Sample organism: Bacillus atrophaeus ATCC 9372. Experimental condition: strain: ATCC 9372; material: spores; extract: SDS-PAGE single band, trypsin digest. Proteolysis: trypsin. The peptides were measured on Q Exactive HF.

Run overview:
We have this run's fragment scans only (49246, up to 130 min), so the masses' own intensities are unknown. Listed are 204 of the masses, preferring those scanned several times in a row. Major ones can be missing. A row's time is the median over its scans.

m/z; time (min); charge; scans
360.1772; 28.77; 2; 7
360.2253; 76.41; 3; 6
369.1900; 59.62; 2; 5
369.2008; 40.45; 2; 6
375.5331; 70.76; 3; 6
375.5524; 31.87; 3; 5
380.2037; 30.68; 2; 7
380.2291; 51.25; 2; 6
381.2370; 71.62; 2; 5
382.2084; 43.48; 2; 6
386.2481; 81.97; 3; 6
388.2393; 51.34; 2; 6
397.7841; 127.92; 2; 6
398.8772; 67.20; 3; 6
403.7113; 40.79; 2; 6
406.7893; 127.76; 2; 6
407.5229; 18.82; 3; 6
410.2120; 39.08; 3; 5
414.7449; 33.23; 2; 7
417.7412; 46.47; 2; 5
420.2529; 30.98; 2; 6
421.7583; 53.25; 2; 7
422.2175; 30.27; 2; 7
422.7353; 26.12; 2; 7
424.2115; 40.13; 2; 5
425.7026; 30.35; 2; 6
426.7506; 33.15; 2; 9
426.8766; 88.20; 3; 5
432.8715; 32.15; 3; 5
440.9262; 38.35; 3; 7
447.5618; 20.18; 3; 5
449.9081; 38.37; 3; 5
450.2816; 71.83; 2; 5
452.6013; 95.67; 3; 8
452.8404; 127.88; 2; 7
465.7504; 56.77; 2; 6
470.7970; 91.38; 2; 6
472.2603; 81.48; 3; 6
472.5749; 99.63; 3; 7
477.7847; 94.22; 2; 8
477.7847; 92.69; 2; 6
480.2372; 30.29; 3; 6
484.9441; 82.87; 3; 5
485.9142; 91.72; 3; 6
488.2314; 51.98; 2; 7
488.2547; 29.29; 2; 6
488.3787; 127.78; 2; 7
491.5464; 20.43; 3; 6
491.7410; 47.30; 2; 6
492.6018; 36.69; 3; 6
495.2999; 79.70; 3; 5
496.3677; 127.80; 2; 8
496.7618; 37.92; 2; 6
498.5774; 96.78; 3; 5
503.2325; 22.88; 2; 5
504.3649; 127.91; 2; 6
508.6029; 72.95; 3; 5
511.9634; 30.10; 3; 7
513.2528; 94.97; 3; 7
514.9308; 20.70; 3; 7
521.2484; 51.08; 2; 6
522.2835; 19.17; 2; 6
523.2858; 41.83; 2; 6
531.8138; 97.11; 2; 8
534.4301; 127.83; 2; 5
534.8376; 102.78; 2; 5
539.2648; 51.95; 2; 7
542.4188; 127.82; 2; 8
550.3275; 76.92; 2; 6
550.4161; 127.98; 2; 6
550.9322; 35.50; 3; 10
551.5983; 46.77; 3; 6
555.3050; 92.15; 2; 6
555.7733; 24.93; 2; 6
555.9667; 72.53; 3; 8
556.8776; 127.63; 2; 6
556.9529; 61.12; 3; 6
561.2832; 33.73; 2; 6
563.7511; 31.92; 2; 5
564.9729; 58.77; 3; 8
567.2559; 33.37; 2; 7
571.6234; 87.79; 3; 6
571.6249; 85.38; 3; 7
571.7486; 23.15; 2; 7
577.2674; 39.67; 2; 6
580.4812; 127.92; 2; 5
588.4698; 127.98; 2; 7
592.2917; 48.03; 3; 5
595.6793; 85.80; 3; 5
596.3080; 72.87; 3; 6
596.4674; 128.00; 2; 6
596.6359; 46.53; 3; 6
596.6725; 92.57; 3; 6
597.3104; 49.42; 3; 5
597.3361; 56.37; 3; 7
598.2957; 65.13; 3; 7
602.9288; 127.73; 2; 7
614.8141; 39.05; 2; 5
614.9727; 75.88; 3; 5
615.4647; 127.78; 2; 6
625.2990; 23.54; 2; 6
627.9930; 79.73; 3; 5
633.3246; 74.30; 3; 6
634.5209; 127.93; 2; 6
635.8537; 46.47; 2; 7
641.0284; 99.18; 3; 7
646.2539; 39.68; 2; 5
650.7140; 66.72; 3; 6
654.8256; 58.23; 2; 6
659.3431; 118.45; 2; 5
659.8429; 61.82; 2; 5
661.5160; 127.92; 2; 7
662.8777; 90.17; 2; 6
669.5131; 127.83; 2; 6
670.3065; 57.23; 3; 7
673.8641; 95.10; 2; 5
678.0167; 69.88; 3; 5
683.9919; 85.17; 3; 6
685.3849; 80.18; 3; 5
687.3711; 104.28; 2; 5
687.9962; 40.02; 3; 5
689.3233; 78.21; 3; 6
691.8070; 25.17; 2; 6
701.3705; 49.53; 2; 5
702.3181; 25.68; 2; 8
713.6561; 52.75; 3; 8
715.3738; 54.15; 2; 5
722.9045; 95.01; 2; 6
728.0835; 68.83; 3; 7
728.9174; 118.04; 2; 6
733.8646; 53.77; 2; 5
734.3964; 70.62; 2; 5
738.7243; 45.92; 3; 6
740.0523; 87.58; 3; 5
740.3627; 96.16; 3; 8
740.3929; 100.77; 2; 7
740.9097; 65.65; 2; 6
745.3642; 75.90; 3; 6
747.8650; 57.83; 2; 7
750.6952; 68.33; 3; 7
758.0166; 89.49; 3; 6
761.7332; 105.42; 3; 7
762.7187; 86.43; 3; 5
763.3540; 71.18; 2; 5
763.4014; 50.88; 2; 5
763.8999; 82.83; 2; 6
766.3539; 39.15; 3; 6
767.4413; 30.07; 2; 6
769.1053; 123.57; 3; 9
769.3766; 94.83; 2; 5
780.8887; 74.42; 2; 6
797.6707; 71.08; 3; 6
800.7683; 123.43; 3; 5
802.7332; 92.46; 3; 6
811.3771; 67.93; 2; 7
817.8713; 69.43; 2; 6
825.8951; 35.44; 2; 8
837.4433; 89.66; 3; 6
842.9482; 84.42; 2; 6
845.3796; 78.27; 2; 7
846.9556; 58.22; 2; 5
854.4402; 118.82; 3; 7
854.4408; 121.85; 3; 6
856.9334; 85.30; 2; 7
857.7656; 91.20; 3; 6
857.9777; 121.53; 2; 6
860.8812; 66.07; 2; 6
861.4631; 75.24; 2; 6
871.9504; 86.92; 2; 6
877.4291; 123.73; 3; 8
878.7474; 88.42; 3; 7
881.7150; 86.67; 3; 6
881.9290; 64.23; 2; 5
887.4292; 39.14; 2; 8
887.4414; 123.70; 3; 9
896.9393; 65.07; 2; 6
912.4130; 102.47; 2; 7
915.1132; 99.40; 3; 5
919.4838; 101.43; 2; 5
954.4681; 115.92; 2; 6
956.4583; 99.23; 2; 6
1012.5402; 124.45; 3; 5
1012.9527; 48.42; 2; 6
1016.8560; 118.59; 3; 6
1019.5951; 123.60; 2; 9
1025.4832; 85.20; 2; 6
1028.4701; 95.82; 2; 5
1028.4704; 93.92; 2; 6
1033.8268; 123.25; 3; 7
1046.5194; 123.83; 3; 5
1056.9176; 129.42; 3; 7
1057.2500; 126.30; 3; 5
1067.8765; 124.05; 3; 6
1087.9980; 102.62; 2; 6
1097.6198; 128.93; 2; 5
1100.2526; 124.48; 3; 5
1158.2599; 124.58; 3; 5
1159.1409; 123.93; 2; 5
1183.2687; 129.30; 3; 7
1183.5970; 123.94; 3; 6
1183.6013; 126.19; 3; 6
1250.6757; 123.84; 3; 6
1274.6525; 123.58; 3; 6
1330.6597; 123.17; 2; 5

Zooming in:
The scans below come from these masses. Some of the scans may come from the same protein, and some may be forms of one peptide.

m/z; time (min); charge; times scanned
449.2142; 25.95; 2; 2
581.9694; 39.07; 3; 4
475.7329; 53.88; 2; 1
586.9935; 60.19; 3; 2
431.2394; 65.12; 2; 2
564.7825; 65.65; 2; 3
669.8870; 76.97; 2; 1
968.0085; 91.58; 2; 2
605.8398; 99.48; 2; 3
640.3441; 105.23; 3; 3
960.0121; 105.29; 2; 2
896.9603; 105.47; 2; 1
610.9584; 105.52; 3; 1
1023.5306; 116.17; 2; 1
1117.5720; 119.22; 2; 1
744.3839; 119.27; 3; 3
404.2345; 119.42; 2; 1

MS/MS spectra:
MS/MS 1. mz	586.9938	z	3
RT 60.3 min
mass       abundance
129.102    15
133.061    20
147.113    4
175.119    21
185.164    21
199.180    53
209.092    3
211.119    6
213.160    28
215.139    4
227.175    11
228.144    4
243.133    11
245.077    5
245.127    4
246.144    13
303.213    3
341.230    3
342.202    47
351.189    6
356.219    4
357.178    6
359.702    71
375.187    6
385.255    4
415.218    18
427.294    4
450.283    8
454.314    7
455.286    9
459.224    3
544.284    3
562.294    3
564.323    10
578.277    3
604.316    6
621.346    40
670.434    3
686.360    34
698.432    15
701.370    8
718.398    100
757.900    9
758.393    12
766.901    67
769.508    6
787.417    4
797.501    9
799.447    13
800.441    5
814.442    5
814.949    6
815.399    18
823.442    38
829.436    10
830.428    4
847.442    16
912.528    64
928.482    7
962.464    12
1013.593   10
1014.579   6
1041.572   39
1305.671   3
ID: IIARPFVDEPGNFKR (prob. 0.99)
Protein: Phosphopentomutase (deoB, A0ABN3ZCT4)
Labelled peaks:
| m/z | ion |
|---|---|
| 175.119 | y1 |
| 199.180 | a2 |
| 227.175 | b2 |
| 228.144 | internal AR |
| 245.077 | internal DE |
| 245.127 | internal PF |
| 303.213 | y2 |
| 341.230 | internal IAR |
| 351.189 | y6-NH3^2 |
| 359.702 | y6^2 |
| 415.218 | y7-H2O^2 |
| 450.283 | y3 |
| 454.314 | b4 |
| 459.224 | internal PFVD |
| 544.284 | internal PGNFK |
| 564.323 | y4 |
| 604.316 | y5-NH3 |
| 621.346 | y5 |
| 670.434 | a6 |
| 698.432 | b6 |
| 701.370 | y6-NH3 |
| 718.398 | y6 |
| 757.900 | y13-H2O^2 |
| 758.393 | y13-NH3^2 |
| 766.901 | y13^2 |
| 769.508 | a7 |
| 797.501 | b7 |
| 814.442 | y14-H2O^2 |
| 814.949 | y14-H2O^2 isotope |
| 823.442 | y14^2 |
| 829.436 | y7-H2O |
| 847.442 | y7 |
| 912.528 | b8 |
| 962.464 | y8 |
| 1041.572 | b9 |

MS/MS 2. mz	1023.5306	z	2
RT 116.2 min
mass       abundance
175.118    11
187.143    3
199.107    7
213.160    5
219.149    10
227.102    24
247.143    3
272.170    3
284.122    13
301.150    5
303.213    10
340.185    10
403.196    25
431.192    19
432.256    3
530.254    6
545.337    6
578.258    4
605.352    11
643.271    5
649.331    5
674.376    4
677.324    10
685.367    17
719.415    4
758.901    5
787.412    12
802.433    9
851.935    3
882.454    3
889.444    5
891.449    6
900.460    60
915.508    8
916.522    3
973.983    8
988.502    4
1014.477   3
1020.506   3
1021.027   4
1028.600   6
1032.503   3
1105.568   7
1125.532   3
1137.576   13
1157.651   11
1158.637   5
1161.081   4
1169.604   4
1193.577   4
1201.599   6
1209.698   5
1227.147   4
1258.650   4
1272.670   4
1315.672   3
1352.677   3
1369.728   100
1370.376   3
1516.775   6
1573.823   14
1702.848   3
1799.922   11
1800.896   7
ID: VFPEGFPDELIQELEKR (prob. 0.99)
Protein: Phosphopentomutase (deoB, A0ABN3ZCT4)
Labelled peaks:
| m/z | ion |
|---|---|
| 175.118 | y1 |
| 199.107 | internal PE-CO |
| 219.149 | a2 |
| 227.102 | internal PE |
| 247.143 | b2 |
| 284.122 | internal PEG |
| 303.213 | y2 |
| 431.192 | internal FPEG |
| 432.256 | y3 |
| 530.254 | b5 |
| 545.337 | y4 |
| 643.271 | internal PEGFPD |
| 649.331 | a6 |
| 674.376 | y5 |
| 677.324 | b6 |
| 685.367 | y11^2 |
| 758.901 | y12^2 |
| 787.412 | y13^2 |
| 802.433 | y6 |
| 851.935 | y14^2 |
| 891.449 | y15-H2O^2 |
| 900.460 | y15^2 |
| 915.508 | y7 |
| 973.983 | y16^2 |
| 1028.600 | y8 |
| 1157.651 | y9 |
| 1272.670 | y10 |
| 1352.677 | y11-NH3 |
| 1369.728 | y11 |
| 1516.775 | y12 |
| 1573.823 | y13 |
| 1702.848 | y14 |
| 1799.922 | y15 |

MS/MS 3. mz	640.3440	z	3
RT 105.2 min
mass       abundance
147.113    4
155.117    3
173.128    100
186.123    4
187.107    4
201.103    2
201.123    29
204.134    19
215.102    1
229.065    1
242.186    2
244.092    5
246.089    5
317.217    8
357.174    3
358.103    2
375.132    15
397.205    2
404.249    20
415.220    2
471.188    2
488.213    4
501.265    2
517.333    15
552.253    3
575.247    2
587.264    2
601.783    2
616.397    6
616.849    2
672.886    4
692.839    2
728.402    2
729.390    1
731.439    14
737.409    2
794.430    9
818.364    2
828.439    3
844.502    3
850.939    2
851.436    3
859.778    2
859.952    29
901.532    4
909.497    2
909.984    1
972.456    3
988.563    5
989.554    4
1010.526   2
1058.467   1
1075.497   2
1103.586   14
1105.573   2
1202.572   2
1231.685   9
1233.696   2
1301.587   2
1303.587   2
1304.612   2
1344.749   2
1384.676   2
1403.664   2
ID: TVMNELKDSGLDVISIGK (prob. 0.99)
Protein: Phosphopentomutase (deoB, A0ABN3ZCT4)
Labelled peaks:
| m/z | ion |
|---|---|
| 147.113 | y1 |
| 173.128 | a2 |
| 186.123 | y2-H2O |
| 187.107 | y2-NH3 |
| 201.123 | b2 |
| 204.134 | y2 |
| 215.102 | internal DV |
| 242.186 | internal LK |
| 244.092 | internal NE |
| 246.089 | internal MN |
| 317.217 | y3 |
| 357.174 | internal NEL |
| 375.132 | internal MNE |
| 404.249 | y4 |
| 415.220 | internal DVIS |
| 488.213 | internal MNEL |
| 517.333 | y5 |
| 575.247 | b5 |
| 616.397 | y6 |
| 672.886 | y13^2 |
| 692.839 | b13-H2O^2 |
| 728.402 | y14-H2O^2 |
| 737.409 | y14^2 |
| 794.430 | y15^2 |
| 844.502 | y8 |
| 850.939 | y16-H2O^2 |
| 851.436 | y16-NH3^2 |
| 859.952 | y16^2 |
| 901.532 | y9 |
| 988.563 | y10 |
| 1058.467 | b10-NH3 |
| 1075.497 | b10 |
| 1103.586 | y11 |
| 1231.685 | y12 |
| 1384.676 | b13-H2O |

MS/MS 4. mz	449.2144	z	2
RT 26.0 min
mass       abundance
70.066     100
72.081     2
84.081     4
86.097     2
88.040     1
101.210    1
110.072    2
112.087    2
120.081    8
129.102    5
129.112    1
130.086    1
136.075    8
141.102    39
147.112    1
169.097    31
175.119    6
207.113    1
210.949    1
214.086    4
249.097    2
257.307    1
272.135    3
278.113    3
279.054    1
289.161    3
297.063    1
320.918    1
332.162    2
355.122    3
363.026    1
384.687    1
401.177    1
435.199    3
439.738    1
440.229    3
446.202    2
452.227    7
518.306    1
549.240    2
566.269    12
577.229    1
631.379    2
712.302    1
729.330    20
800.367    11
ID: PAYNYNR (prob. 0.99)
Protein: Phosphopentomutase (deoB, A0ABN3ZCT4)
Labelled peaks:
| m/z | ion |
|---|---|
| 70.066 | imm. P |
| 112.087 | imm. R-NH3 |
| 129.112 | imm. R |
| 136.075 | imm. Y |
| 141.102 | a2 |
| 169.097 | b2 |
| 175.119 | y1 |
| 272.135 | y2-NH3 |
| 278.113 | internal YN |
| 289.161 | y2 |
| 332.162 | b3 |
| 435.199 | y3-NH3 |
| 446.202 | b4 |
| 452.227 | y3 |
| 549.240 | y4-NH3 |
| 566.269 | y4 |
| 712.302 | y5-NH3 |
| 729.330 | y5 |
| 800.367 | y6 |

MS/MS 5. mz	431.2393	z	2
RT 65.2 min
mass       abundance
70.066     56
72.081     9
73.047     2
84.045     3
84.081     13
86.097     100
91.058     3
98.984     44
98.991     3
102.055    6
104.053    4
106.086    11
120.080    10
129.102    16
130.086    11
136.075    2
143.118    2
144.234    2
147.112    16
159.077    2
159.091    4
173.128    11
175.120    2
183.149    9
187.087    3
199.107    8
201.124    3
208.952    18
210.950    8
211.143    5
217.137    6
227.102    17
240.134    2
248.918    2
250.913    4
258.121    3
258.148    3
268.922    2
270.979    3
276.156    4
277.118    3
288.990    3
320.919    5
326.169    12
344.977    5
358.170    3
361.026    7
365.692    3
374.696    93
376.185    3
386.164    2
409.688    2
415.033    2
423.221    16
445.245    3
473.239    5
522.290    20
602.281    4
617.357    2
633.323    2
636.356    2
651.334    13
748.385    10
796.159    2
ID: LPEVFEK (prob. 0.99)
Protein: Phosphopentomutase (deoB, A0ABN3ZCT4)
Labelled peaks:
| m/z | ion |
|---|---|
| 70.066 | imm. P |
| 72.081 | imm. V |
| 84.045 | imm. E-H2O |
| 84.081 | imm. K-NH3 |
| 86.097 | imm. L/I |
| 102.055 | imm. E |
| 120.080 | imm. F |
| 129.102 | y1-H2O |
| 130.086 | y1-NH3 |
| 147.112 | y1 |
| 183.149 | a2 |
| 199.107 | internal PE-CO |
| 211.143 | b2 |
| 227.102 | internal PE |
| 276.156 | y2 |
| 277.118 | internal FE |
| 326.169 | y5^2 |
| 365.692 | y6-H2O^2 |
| 374.696 | y6^2 |
| 376.185 | internal EVF |
| 423.221 | y3 |
| 473.239 | internal PEVF |
| 522.290 | y4 |
| 602.281 | internal PEVFE |
| 633.323 | y5-H2O |
| 651.334 | y5 |
| 748.385 | y6 |

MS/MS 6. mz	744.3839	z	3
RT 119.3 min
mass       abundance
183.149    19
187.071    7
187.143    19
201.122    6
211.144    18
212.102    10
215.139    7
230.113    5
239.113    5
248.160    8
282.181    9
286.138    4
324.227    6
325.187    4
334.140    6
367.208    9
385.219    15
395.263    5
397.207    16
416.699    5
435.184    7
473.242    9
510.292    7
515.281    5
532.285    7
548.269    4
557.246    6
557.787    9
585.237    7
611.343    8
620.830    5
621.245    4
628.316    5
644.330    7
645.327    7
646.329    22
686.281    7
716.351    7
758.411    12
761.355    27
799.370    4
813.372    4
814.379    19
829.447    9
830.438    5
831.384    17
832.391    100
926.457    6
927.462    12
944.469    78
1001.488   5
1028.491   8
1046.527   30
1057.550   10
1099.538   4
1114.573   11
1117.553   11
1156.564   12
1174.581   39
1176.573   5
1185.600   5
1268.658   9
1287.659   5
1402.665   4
ID: LPLADTFADIGATIADNFHTK (prob. 0.95)
Protein: Phosphopentomutase (deoB, A0ABN3ZCT4)
Labelled peaks:
| m/z | ion |
|---|---|
| 183.149 | a2 |
| 187.071 | internal AD |
| 187.143 | internal TI-CO |
| 211.144 | b2 |
| 212.102 | internal GAT-H2O |
| 215.139 | internal TI |
| 230.113 | internal GAT |
| 239.113 | internal HT |
| 248.160 | y2 |
| 282.181 | internal PLA |
| 286.138 | internal DIG |
| 324.227 | b3 |
| 334.140 | internal FAD |
| 367.208 | y3-H2O |
| 385.219 | y3 |
| 395.263 | b4 |
| 397.207 | internal PLAD |
| 416.699 | y7^2 |
| 435.184 | internal ADTF |
| 473.242 | y8^2 |
| 510.292 | b5 |
| 532.285 | y4 |
| 611.343 | b6 |
| 628.316 | y5-H2O |
| 644.330 | y12^2 |
| 645.327 | internal PLADTF |
| 646.329 | y5 |
| 758.411 | b7 |
| 761.355 | y6 |
| 814.379 | y7-H2O |
| 829.447 | b8 |
| 832.391 | y7 |
| 926.457 | b9-H2O |
| 927.462 | y8-H2O |
| 944.469 | b9 |
| 1046.527 | y9 |
| 1057.550 | b10 |
| 1114.573 | b11 |
| 1117.553 | y10 |
| 1156.564 | y11-H2O |
| 1174.581 | y11 |
| 1268.658 | b13-H2O |
| 1287.659 | y12 |

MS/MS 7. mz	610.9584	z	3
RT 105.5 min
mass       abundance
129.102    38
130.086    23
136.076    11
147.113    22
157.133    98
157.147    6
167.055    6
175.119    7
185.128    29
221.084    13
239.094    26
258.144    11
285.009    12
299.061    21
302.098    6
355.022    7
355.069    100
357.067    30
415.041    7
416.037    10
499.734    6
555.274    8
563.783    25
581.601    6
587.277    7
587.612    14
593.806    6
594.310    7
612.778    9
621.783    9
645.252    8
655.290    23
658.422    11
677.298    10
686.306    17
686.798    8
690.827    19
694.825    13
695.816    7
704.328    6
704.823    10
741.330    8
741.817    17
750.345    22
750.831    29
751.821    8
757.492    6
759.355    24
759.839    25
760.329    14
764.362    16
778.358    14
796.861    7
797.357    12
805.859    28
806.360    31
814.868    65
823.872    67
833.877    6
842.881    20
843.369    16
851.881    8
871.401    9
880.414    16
ID: ALEEFDARLPEVFEK + a calcium ion in place of two protons (+37.947 Da) (site open) (prob. 0.90)
Protein: Phosphopentomutase (deoB, A0ABN3ZCT4)
Labelled peaks:
| m/z | ion |
|---|---|
| 129.102 | y1-H2O |
| 130.086 | y1-NH3 |
| 147.113 | y1 |
| 157.133 | a2 |
| 185.128 | b2 |
| 258.144 | y2-H2O |
| 555.274 | y9-NH3^2 |
| 563.783 | y9^2 |
| 587.277 | y14^3 |
| 587.612 | y14^3 isotope |
| 612.778 | y10-NH3^2 |
| 655.290 | b11^2 |
| 694.825 | y11^2 |
| 695.816 | b12-H2O^2 |
| 704.823 | b12^2 |
| 750.345 | y12-H2O^2 |
| 750.831 | y12-NH3^2 |
| 759.355 | y12^2 |
| 778.358 | b13^2 |
| 814.868 | y13-H2O^2 |
| 823.872 | y13^2 |
| 833.877 | b14-H2O^2 |
| 842.881 | b14^2 |
| 871.401 | y14-H2O^2 |
| 880.414 | y14^2 |

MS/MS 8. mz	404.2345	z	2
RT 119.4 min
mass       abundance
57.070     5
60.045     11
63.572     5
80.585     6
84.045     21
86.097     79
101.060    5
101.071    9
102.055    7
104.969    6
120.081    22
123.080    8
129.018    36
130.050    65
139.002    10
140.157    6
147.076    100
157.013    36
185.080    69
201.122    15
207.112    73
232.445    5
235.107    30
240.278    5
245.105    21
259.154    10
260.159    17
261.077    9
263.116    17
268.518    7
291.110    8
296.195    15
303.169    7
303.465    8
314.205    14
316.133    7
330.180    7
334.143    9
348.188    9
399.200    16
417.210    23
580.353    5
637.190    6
ID: SFLSLLQ (prob. 0.85); alternatively another sequence or form (prob. 0.15)
Protein: Phosphopentomutase (deoB, A0ABN3ZCT4)
Labelled peaks:
| m/z | ion |
|---|---|
| 60.045 | a1 |
| 84.045 | imm. Q-NH3 |
| 86.097 | imm. L/I |
| 101.071 | imm. Q |
| 120.081 | imm. F |
| 130.050 | y1-NH3 |
| 147.076 | y1 |
| 201.122 | internal LS |
| 207.112 | a2 |
| 235.107 | b2 |
| 260.159 | y2 |
| 296.195 | internal LSL-H2O |
| 314.205 | internal LSL |
| 330.180 | b3-H2O |
| 348.188 | b3 |
| 417.210 | b4-H2O |

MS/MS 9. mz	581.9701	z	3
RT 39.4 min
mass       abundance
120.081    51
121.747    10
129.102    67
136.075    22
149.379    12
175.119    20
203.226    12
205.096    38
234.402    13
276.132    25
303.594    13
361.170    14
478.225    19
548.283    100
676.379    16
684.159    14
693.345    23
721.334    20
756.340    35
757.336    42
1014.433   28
ID: TPNRHDYALKPFER (prob. 0.90)
Protein: Phosphopentomutase (deoB, A0ABN3ZCT4)
Labelled peaks:
| m/z | ion |
|---|---|
| 120.081 | imm. F |
| 136.075 | imm. Y |
| 175.119 | y1 |
| 361.170 | b6^2 |
| 478.225 | b8^2 |
| 548.283 | y4 |
| 676.379 | y5 |
| 693.345 | a6 |
| 721.334 | b6 |

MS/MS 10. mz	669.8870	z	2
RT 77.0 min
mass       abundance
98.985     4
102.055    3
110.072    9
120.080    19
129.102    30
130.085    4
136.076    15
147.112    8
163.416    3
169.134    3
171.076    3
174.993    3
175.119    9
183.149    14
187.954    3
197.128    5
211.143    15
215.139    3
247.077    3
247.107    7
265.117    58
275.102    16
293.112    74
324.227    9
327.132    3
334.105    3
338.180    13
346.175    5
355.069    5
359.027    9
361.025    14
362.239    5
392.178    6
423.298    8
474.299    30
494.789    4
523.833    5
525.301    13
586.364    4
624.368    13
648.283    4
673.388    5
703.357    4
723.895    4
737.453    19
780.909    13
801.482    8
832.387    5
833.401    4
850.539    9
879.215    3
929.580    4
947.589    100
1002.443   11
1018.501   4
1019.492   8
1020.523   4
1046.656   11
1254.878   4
ID: EYVPLLVYSKK (prob. 0.99)
Protein: Phosphopentomutase (deoB, A0ABN3ZCT4)
Labelled peaks:
| m/z | ion |
|---|---|
| 102.055 | a1 |
| 129.102 | y1-H2O |
| 130.085 | y1-NH3 |
| 136.076 | imm. Y |
| 147.112 | y1 |
| 169.134 | internal VP-CO |
| 183.149 | internal PL-CO |
| 197.128 | internal VP |
| 211.143 | internal PL |
| 265.117 | a2 |
| 275.102 | b2-H2O |
| 293.112 | b2 |
| 324.227 | internal PLL |
| 362.239 | y3 |
| 392.178 | b3 |
| 423.298 | internal VPLL |
| 474.299 | y8^2 |
| 523.833 | y9^2 |
| 525.301 | y4 |
| 624.368 | y5 |
| 673.388 | internal PLLVYS |
| 737.453 | y6 |
| 850.539 | y7 |
| 929.580 | y8-H2O |
| 947.589 | y8 |
| 1046.656 | y9 |

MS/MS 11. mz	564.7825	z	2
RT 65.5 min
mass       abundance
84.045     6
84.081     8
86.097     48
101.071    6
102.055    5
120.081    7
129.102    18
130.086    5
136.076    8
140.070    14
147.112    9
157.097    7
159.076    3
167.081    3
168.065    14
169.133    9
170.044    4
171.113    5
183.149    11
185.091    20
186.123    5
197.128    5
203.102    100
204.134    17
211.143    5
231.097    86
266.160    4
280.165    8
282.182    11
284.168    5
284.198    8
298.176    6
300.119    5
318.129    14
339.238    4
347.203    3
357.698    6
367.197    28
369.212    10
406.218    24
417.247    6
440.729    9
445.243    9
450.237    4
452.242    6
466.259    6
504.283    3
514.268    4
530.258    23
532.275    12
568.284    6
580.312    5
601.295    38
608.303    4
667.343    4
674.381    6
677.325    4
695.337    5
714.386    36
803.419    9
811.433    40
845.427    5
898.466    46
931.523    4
ID: TESPLAYYGK (prob. 0.99)
Protein: Phosphopentomutase (deoB, A0ABN3ZCT4)
Labelled peaks:
| m/z | ion |
|---|---|
| 84.045 | imm. E-H2O |
| 84.081 | imm. K-NH3 |
| 86.097 | imm. L/I |
| 102.055 | imm. E |
| 129.102 | y1-H2O |
| 130.086 | y1-NH3 |
| 136.076 | imm. Y |
| 147.112 | y1 |
| 157.097 | internal SP-CO |
| 167.081 | internal SP-H2O |
| 183.149 | internal PL-CO |
| 185.091 | internal SP |
| 186.123 | y2-H2O |
| 203.102 | a2 |
| 204.134 | y2 |
| 211.143 | internal PL |
| 231.097 | b2 |
| 280.165 | internal SPL-H2O |
| 282.182 | internal PLA |
| 298.176 | internal SPL |
| 300.119 | b3-H2O |
| 318.129 | b3 |
| 357.698 | y6^2 |
| 367.197 | y3 |
| 369.212 | internal SPLA |
| 406.218 | y7^2 |
| 440.729 | y8-H2O^2 |
| 445.243 | internal PLAY |
| 530.258 | y4 |
| 601.295 | y5 |
| 608.303 | internal PLAYY |
| 714.386 | y6 |
| 811.433 | y7 |
| 898.466 | y8 |

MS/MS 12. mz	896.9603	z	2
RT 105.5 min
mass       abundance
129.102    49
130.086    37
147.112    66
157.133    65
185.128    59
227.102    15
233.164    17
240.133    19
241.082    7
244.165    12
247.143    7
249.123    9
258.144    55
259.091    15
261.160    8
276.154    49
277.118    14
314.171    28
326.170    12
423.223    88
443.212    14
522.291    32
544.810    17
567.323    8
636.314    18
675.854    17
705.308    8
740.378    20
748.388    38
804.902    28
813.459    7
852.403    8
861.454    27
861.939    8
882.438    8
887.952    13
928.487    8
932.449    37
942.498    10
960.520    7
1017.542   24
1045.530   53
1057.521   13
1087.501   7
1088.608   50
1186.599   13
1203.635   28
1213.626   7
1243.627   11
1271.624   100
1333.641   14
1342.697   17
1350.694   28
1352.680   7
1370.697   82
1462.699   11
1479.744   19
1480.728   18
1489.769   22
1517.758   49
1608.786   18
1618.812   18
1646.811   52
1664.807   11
Compared with scan 7, this peptide measures about 37.95 Da lighter. The peaks in common include scan 7's b2 and y1. Shifted by that mass, divided by the ion's charge: scan 7's b11^2 to 636.314, y9^2 to 544.810, y11^2 to 675.854, y12^2 to 740.378, y13^2 to 804.902.
ID: ALEEFDARLPEVFEK (prob. 0.99)
Protein: Phosphopentomutase (deoB, A0ABN3ZCT4)
Labelled peaks:
| m/z | ion |
|---|---|
| 129.102 | y1-H2O |
| 130.086 | y1-NH3 |
| 147.112 | y1 |
| 157.133 | a2 |
| 185.128 | b2 |
| 227.102 | internal PE |
| 241.082 | internal EE-H2O |
| 247.143 | internal VF |
| 249.123 | internal EF-CO |
| 258.144 | y2-H2O |
| 259.091 | internal EE |
| 276.154 | y2 |
| 277.118 | internal EF |
| 314.171 | b3 |
| 326.170 | internal PEV |
| 423.223 | y3 |
| 443.212 | b4 |
| 522.291 | y4 |
| 544.810 | y9^2 |
| 636.314 | b11^2 |
| 675.854 | y11^2 |
| 705.308 | b6 |
| 740.378 | y12^2 |
| 748.388 | y6 |
| 804.902 | y13^2 |
| 887.952 | precursor-H2O^2 |
| 932.449 | b8 |
| 1045.530 | b9 |
| 1088.608 | y9 |
| 1186.599 | y10-NH3 |
| 1203.635 | y10 |
| 1243.627 | a11 |
| 1271.624 | b11 |
| 1342.697 | a12 |
| 1350.694 | y11 |
| 1352.680 | b12-H2O |
| 1370.697 | b12 |
| 1479.744 | y12 |
| 1489.769 | a13 |
| 1517.758 | b13 |
| 1608.786 | y13 |
| 1618.812 | a14 |
| 1646.811 | b14 |

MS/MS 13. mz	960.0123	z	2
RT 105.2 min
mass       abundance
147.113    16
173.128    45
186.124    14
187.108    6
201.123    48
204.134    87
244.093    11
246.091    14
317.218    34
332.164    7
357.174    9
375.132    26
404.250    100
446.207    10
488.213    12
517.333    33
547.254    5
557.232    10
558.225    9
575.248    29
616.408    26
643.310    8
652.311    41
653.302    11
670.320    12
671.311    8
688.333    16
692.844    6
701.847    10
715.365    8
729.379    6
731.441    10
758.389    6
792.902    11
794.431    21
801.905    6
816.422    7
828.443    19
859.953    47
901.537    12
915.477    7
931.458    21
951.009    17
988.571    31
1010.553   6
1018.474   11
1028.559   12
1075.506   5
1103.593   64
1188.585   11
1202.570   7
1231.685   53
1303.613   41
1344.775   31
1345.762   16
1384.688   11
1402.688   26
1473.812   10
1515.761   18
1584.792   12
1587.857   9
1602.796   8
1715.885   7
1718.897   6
Same neutral mass as scan 3, in a different charge state and at about the same time. The peaks in common include that scan's y5, y6, y9, y10, y11, y12, y15^2 and y16^2.
ID: TVMNELKDSGLDVISIGK (prob. 0.99)
Protein: Phosphopentomutase (deoB, A0ABN3ZCT4)
Labelled peaks:
| m/z | ion |
|---|---|
| 147.113 | y1 |
| 173.128 | a2 |
| 186.124 | y2-H2O |
| 187.108 | y2-NH3 |
| 201.123 | b2 |
| 204.134 | y2 |
| 244.093 | internal NE |
| 246.091 | internal MN |
| 317.218 | y3 |
| 332.164 | b3 |
| 357.174 | internal NEL |
| 375.132 | internal MNE |
| 404.250 | y4 |
| 446.207 | b4 |
| 488.213 | internal MNEL |
| 517.333 | y5 |
| 547.254 | a5 |
| 557.232 | b5-H2O |
| 558.225 | b5-NH3 |
| 575.248 | b5 |
| 616.408 | y6 |
| 643.310 | b12-H2O^2 |
| 652.311 | b12^2 |
| 670.320 | b6-H2O |
| 671.311 | b6-NH3 |
| 688.333 | b6 |
| 692.844 | b13-H2O^2 |
| 701.847 | b13^2 |
| 758.389 | b14^2 |
| 792.902 | b15-H2O^2 |
| 794.431 | y15^2 |
| 801.905 | b15^2 |
| 816.422 | b7 |
| 859.953 | y16^2 |
| 901.537 | y9 |
| 931.458 | b8 |
| 951.009 | precursor-H2O^2 |
| 988.571 | y10 |
| 1075.506 | b10 |
| 1103.593 | y11 |
| 1188.585 | b11 |
| 1231.685 | y12 |
| 1303.613 | b12 |
| 1344.775 | y13 |
| 1384.688 | b13-H2O |
| 1402.688 | b13 |
| 1473.812 | y14 |
| 1515.761 | b14 |
| 1584.792 | b15-H2O |
| 1587.857 | y15 |
| 1602.796 | b15 |
| 1715.885 | b16 |
| 1718.897 | y16 |

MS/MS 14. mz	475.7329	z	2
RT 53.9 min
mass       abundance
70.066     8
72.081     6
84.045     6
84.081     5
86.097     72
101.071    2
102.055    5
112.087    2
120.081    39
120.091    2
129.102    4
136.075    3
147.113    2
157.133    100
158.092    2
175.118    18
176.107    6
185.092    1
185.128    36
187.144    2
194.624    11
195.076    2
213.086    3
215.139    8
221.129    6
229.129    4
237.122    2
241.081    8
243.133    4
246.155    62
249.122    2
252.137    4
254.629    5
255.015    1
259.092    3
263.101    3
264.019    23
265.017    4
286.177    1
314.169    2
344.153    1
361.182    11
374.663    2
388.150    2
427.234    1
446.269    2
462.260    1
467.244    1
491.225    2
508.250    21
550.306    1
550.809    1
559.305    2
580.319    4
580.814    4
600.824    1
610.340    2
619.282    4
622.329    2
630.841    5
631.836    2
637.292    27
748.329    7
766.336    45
Compared with scan 12, the neutral mass is about 842.45 Da lighter. Shared peaks include scan 12's b2 and b3. Moved by the same mass, divided by the ion's charge: that scan's y9 to 246.155 (y2 here), y10 to 361.182 (y3 here), y11 to 508.250 (y4 here), y11^2 to 254.629 (y4^2 here), y12 to 637.292 (y5 here).
ID: ALEEFDAR (prob. 0.99)
Protein: Phosphopentomutase (deoB, A0ABN3ZCT4)
Labelled peaks:
| m/z | ion |
|---|---|
| 84.045 | imm. E-H2O |
| 86.097 | imm. L/I |
| 102.055 | imm. E |
| 112.087 | imm. R-NH3 |
| 120.081 | imm. F |
| 157.133 | a2 |
| 158.092 | y1-NH3 |
| 175.118 | y1 |
| 185.128 | b2 |
| 215.139 | internal LE-CO |
| 229.129 | y2-NH3 |
| 241.081 | internal EE-H2O |
| 243.133 | internal LE |
| 246.155 | y2 |
| 254.629 | y4^2 |
| 259.092 | internal EE |
| 263.101 | internal FD |
| 286.177 | a3 |
| 314.169 | b3 |
| 344.153 | y3-NH3 |
| 361.182 | y3 |
| 374.663 | y6-H2O^2 |
| 491.225 | y4-NH3 |
| 508.250 | y4 |
| 619.282 | y5-H2O |
| 637.292 | y5 |
| 748.329 | y6-H2O |
| 766.336 | y6 |

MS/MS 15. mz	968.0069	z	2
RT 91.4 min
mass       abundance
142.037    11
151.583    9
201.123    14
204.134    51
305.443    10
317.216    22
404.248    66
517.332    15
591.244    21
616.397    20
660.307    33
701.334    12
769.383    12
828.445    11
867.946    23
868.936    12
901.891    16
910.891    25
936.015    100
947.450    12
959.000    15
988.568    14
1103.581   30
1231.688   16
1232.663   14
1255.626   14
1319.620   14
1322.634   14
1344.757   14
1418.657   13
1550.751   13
Relative to scan 3, this peptide measures about 15.99 Da heavier. Recurring here: that scan's y2, y3, y4, y5, y6, y10, y11 and y12. Shifted by that mass, divided by the ion's charge: that scan's b5 to 591.244, y16^2 to 867.946.
ID: TVM[Oxidation]NELKDSGLDVISIGK (prob. 0.99)
Protein: Phosphopentomutase (deoB, A0ABN3ZCT4)
Labelled peaks:
| m/z | ion |
|---|---|
| 201.123 | b2 |
| 204.134 | y2 |
| 317.216 | y3 |
| 404.248 | y4 |
| 517.332 | y5 |
| 591.244 | b5 |
| 616.397 | y6 |
| 660.307 | b12^2 |
| 701.334 | b13-NH3^2 |
| 867.946 | y16^2 |
| 947.450 | b8 |
| 959.000 | precursor-H2O^2 |
| 988.568 | y10 |
| 1103.581 | y11 |
| 1231.688 | y12 |
| 1319.620 | b12 |
| 1344.757 | y13 |
| 1418.657 | b13 |

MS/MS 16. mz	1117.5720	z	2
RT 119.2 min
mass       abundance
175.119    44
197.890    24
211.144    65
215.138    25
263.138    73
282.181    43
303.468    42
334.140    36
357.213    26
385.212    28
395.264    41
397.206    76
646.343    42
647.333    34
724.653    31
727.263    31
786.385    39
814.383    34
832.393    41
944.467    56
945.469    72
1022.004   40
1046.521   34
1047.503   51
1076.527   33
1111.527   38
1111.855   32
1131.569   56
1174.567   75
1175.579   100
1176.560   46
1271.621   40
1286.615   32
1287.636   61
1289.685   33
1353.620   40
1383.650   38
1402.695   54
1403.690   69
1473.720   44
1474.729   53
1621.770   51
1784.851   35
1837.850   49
ID: LPLADTFADIGATIADNFHTK via the M+3 peak (prob. 0.98)
Protein: Phosphopentomutase (deoB, A0ABN3ZCT4)
Labelled peaks:
| m/z | ion |
|---|---|
| 211.144 | b2 |
| 282.181 | internal PLA |
| 334.140 | internal FAD |
| 357.213 | internal ATIA |
| 385.212 | y3 |
| 395.264 | b4 |
| 397.206 | internal PLAD |
| 646.343 | y5 |
| 814.383 | y7-H2O |
| 832.393 | y7 |
| 944.467 | b9 |
| 945.469 | y8 |
| 1046.521 | y9 |
| 1174.567 | y11 |
| 1175.579 | y11 isotope |
| 1402.695 | y13 |
| 1403.690 | y13 isotope |
| 1473.720 | y14 |
| 1474.729 | y14 isotope |

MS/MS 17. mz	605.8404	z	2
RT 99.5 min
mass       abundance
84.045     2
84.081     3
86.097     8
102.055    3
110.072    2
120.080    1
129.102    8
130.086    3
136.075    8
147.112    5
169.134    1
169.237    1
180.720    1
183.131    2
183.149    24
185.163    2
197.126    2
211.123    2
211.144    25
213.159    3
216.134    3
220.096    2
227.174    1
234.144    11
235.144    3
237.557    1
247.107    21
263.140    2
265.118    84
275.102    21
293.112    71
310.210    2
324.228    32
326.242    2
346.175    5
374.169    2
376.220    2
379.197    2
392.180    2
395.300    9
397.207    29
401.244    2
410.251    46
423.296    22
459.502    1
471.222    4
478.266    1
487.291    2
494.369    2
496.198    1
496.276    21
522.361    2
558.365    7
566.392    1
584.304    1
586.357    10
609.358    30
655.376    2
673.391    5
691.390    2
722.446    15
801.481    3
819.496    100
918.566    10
Against scan 10, the neutral mass is about 128.09 Da lighter. Shared peaks include that scan's b2, b3 and y1. Moved by the same mass: that scan's y3 to 234.144 (y2 here), y4 to 397.207 (y3 here), y5 to 496.276 (y4 here), y6 to 609.358 (y5 here), y7 to 722.446 (y6 here).
ID: EYVPLLVYSK (prob. 0.99)
Protein: Phosphopentomutase (deoB, A0ABN3ZCT4)
Labelled peaks:
| m/z | ion |
|---|---|
| 84.045 | imm. E-H2O |
| 84.081 | imm. K-NH3 |
| 86.097 | imm. L/I |
| 102.055 | a1 |
| 129.102 | y1-H2O |
| 130.086 | y1-NH3 |
| 136.075 | imm. Y |
| 147.112 | y1 |
| 169.134 | internal VP-CO |
| 183.149 | internal PL-CO |
| 185.163 | internal LV-CO |
| 197.126 | internal VP |
| 211.144 | internal PL |
| 213.159 | internal LV |
| 216.134 | y2-H2O |
| 227.174 | internal LL |
| 234.144 | y2 |
| 235.144 | internal YV-CO |
| 263.140 | internal YV |
| 265.118 | a2 |
| 275.102 | b2-H2O |
| 293.112 | b2 |
| 310.210 | internal VPL |
| 324.228 | internal PLL |
| 326.242 | internal LLV |
| 374.169 | b3-H2O |
| 376.220 | internal LVY |
| 379.197 | y3-H2O |
| 392.180 | b3 |
| 397.207 | y3 |
| 401.244 | y7-H2O^2 |
| 410.251 | y7^2 |
| 423.296 | internal VPLL |
| 471.222 | b4-H2O |
| 478.266 | y4-H2O |
| 496.276 | y4 |
| 584.304 | b5-H2O |
| 586.357 | internal PLLVY |
| 609.358 | y5 |
| 673.391 | internal PLLVYS |
| 722.446 | y6 |
| 801.481 | y7-H2O |
| 819.496 | y7 |
| 918.566 | y8 |

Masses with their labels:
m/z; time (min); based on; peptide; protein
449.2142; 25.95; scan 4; PAYNYNR; deoB
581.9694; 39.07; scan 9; TPNRHDYALKPFER; deoB
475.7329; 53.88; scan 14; ALEEFDAR; deoB
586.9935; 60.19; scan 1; IIARPFVDEPGNFKR; deoB
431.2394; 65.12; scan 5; LPEVFEK; deoB
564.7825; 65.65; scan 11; TESPLAYYGK; deoB
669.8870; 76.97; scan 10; EYVPLLVYSKK; deoB
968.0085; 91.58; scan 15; TVM[Oxidation]NELKDSGLDVISIGK; deoB
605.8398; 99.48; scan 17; EYVPLLVYSK; deoB
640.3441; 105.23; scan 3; TVMNELKDSGLDVISIGK; deoB
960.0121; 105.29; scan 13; TVMNELKDSGLDVISIGK; deoB
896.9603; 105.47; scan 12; ALEEFDARLPEVFEK; deoB
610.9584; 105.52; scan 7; ALEEFDARLPEVFEK + a calcium ion in place of two protons (+37.947 Da) (site open); deoB
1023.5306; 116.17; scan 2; VFPEGFPDELIQELEKR; deoB
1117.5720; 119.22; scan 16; LPLADTFADIGATIADNFHTK via the M+3 peak; deoB
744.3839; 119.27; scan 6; LPLADTFADIGATIADNFHTK; deoB
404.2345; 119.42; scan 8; SFLSLLQ; deoB

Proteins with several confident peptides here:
- Scans 1, 2, 3, 4, 5, 6, 7, 8, 9, 10, 11, 12, 13, 14, 15, 16 and 17: 13 peptides of Phosphopentomutase (deoB, A0ABN3ZCT4). These scans cover residues 2-8, 68-77, 105-121, 196-242, 303-317, 344-354, 361-381 and 388-394 of its 394 residues.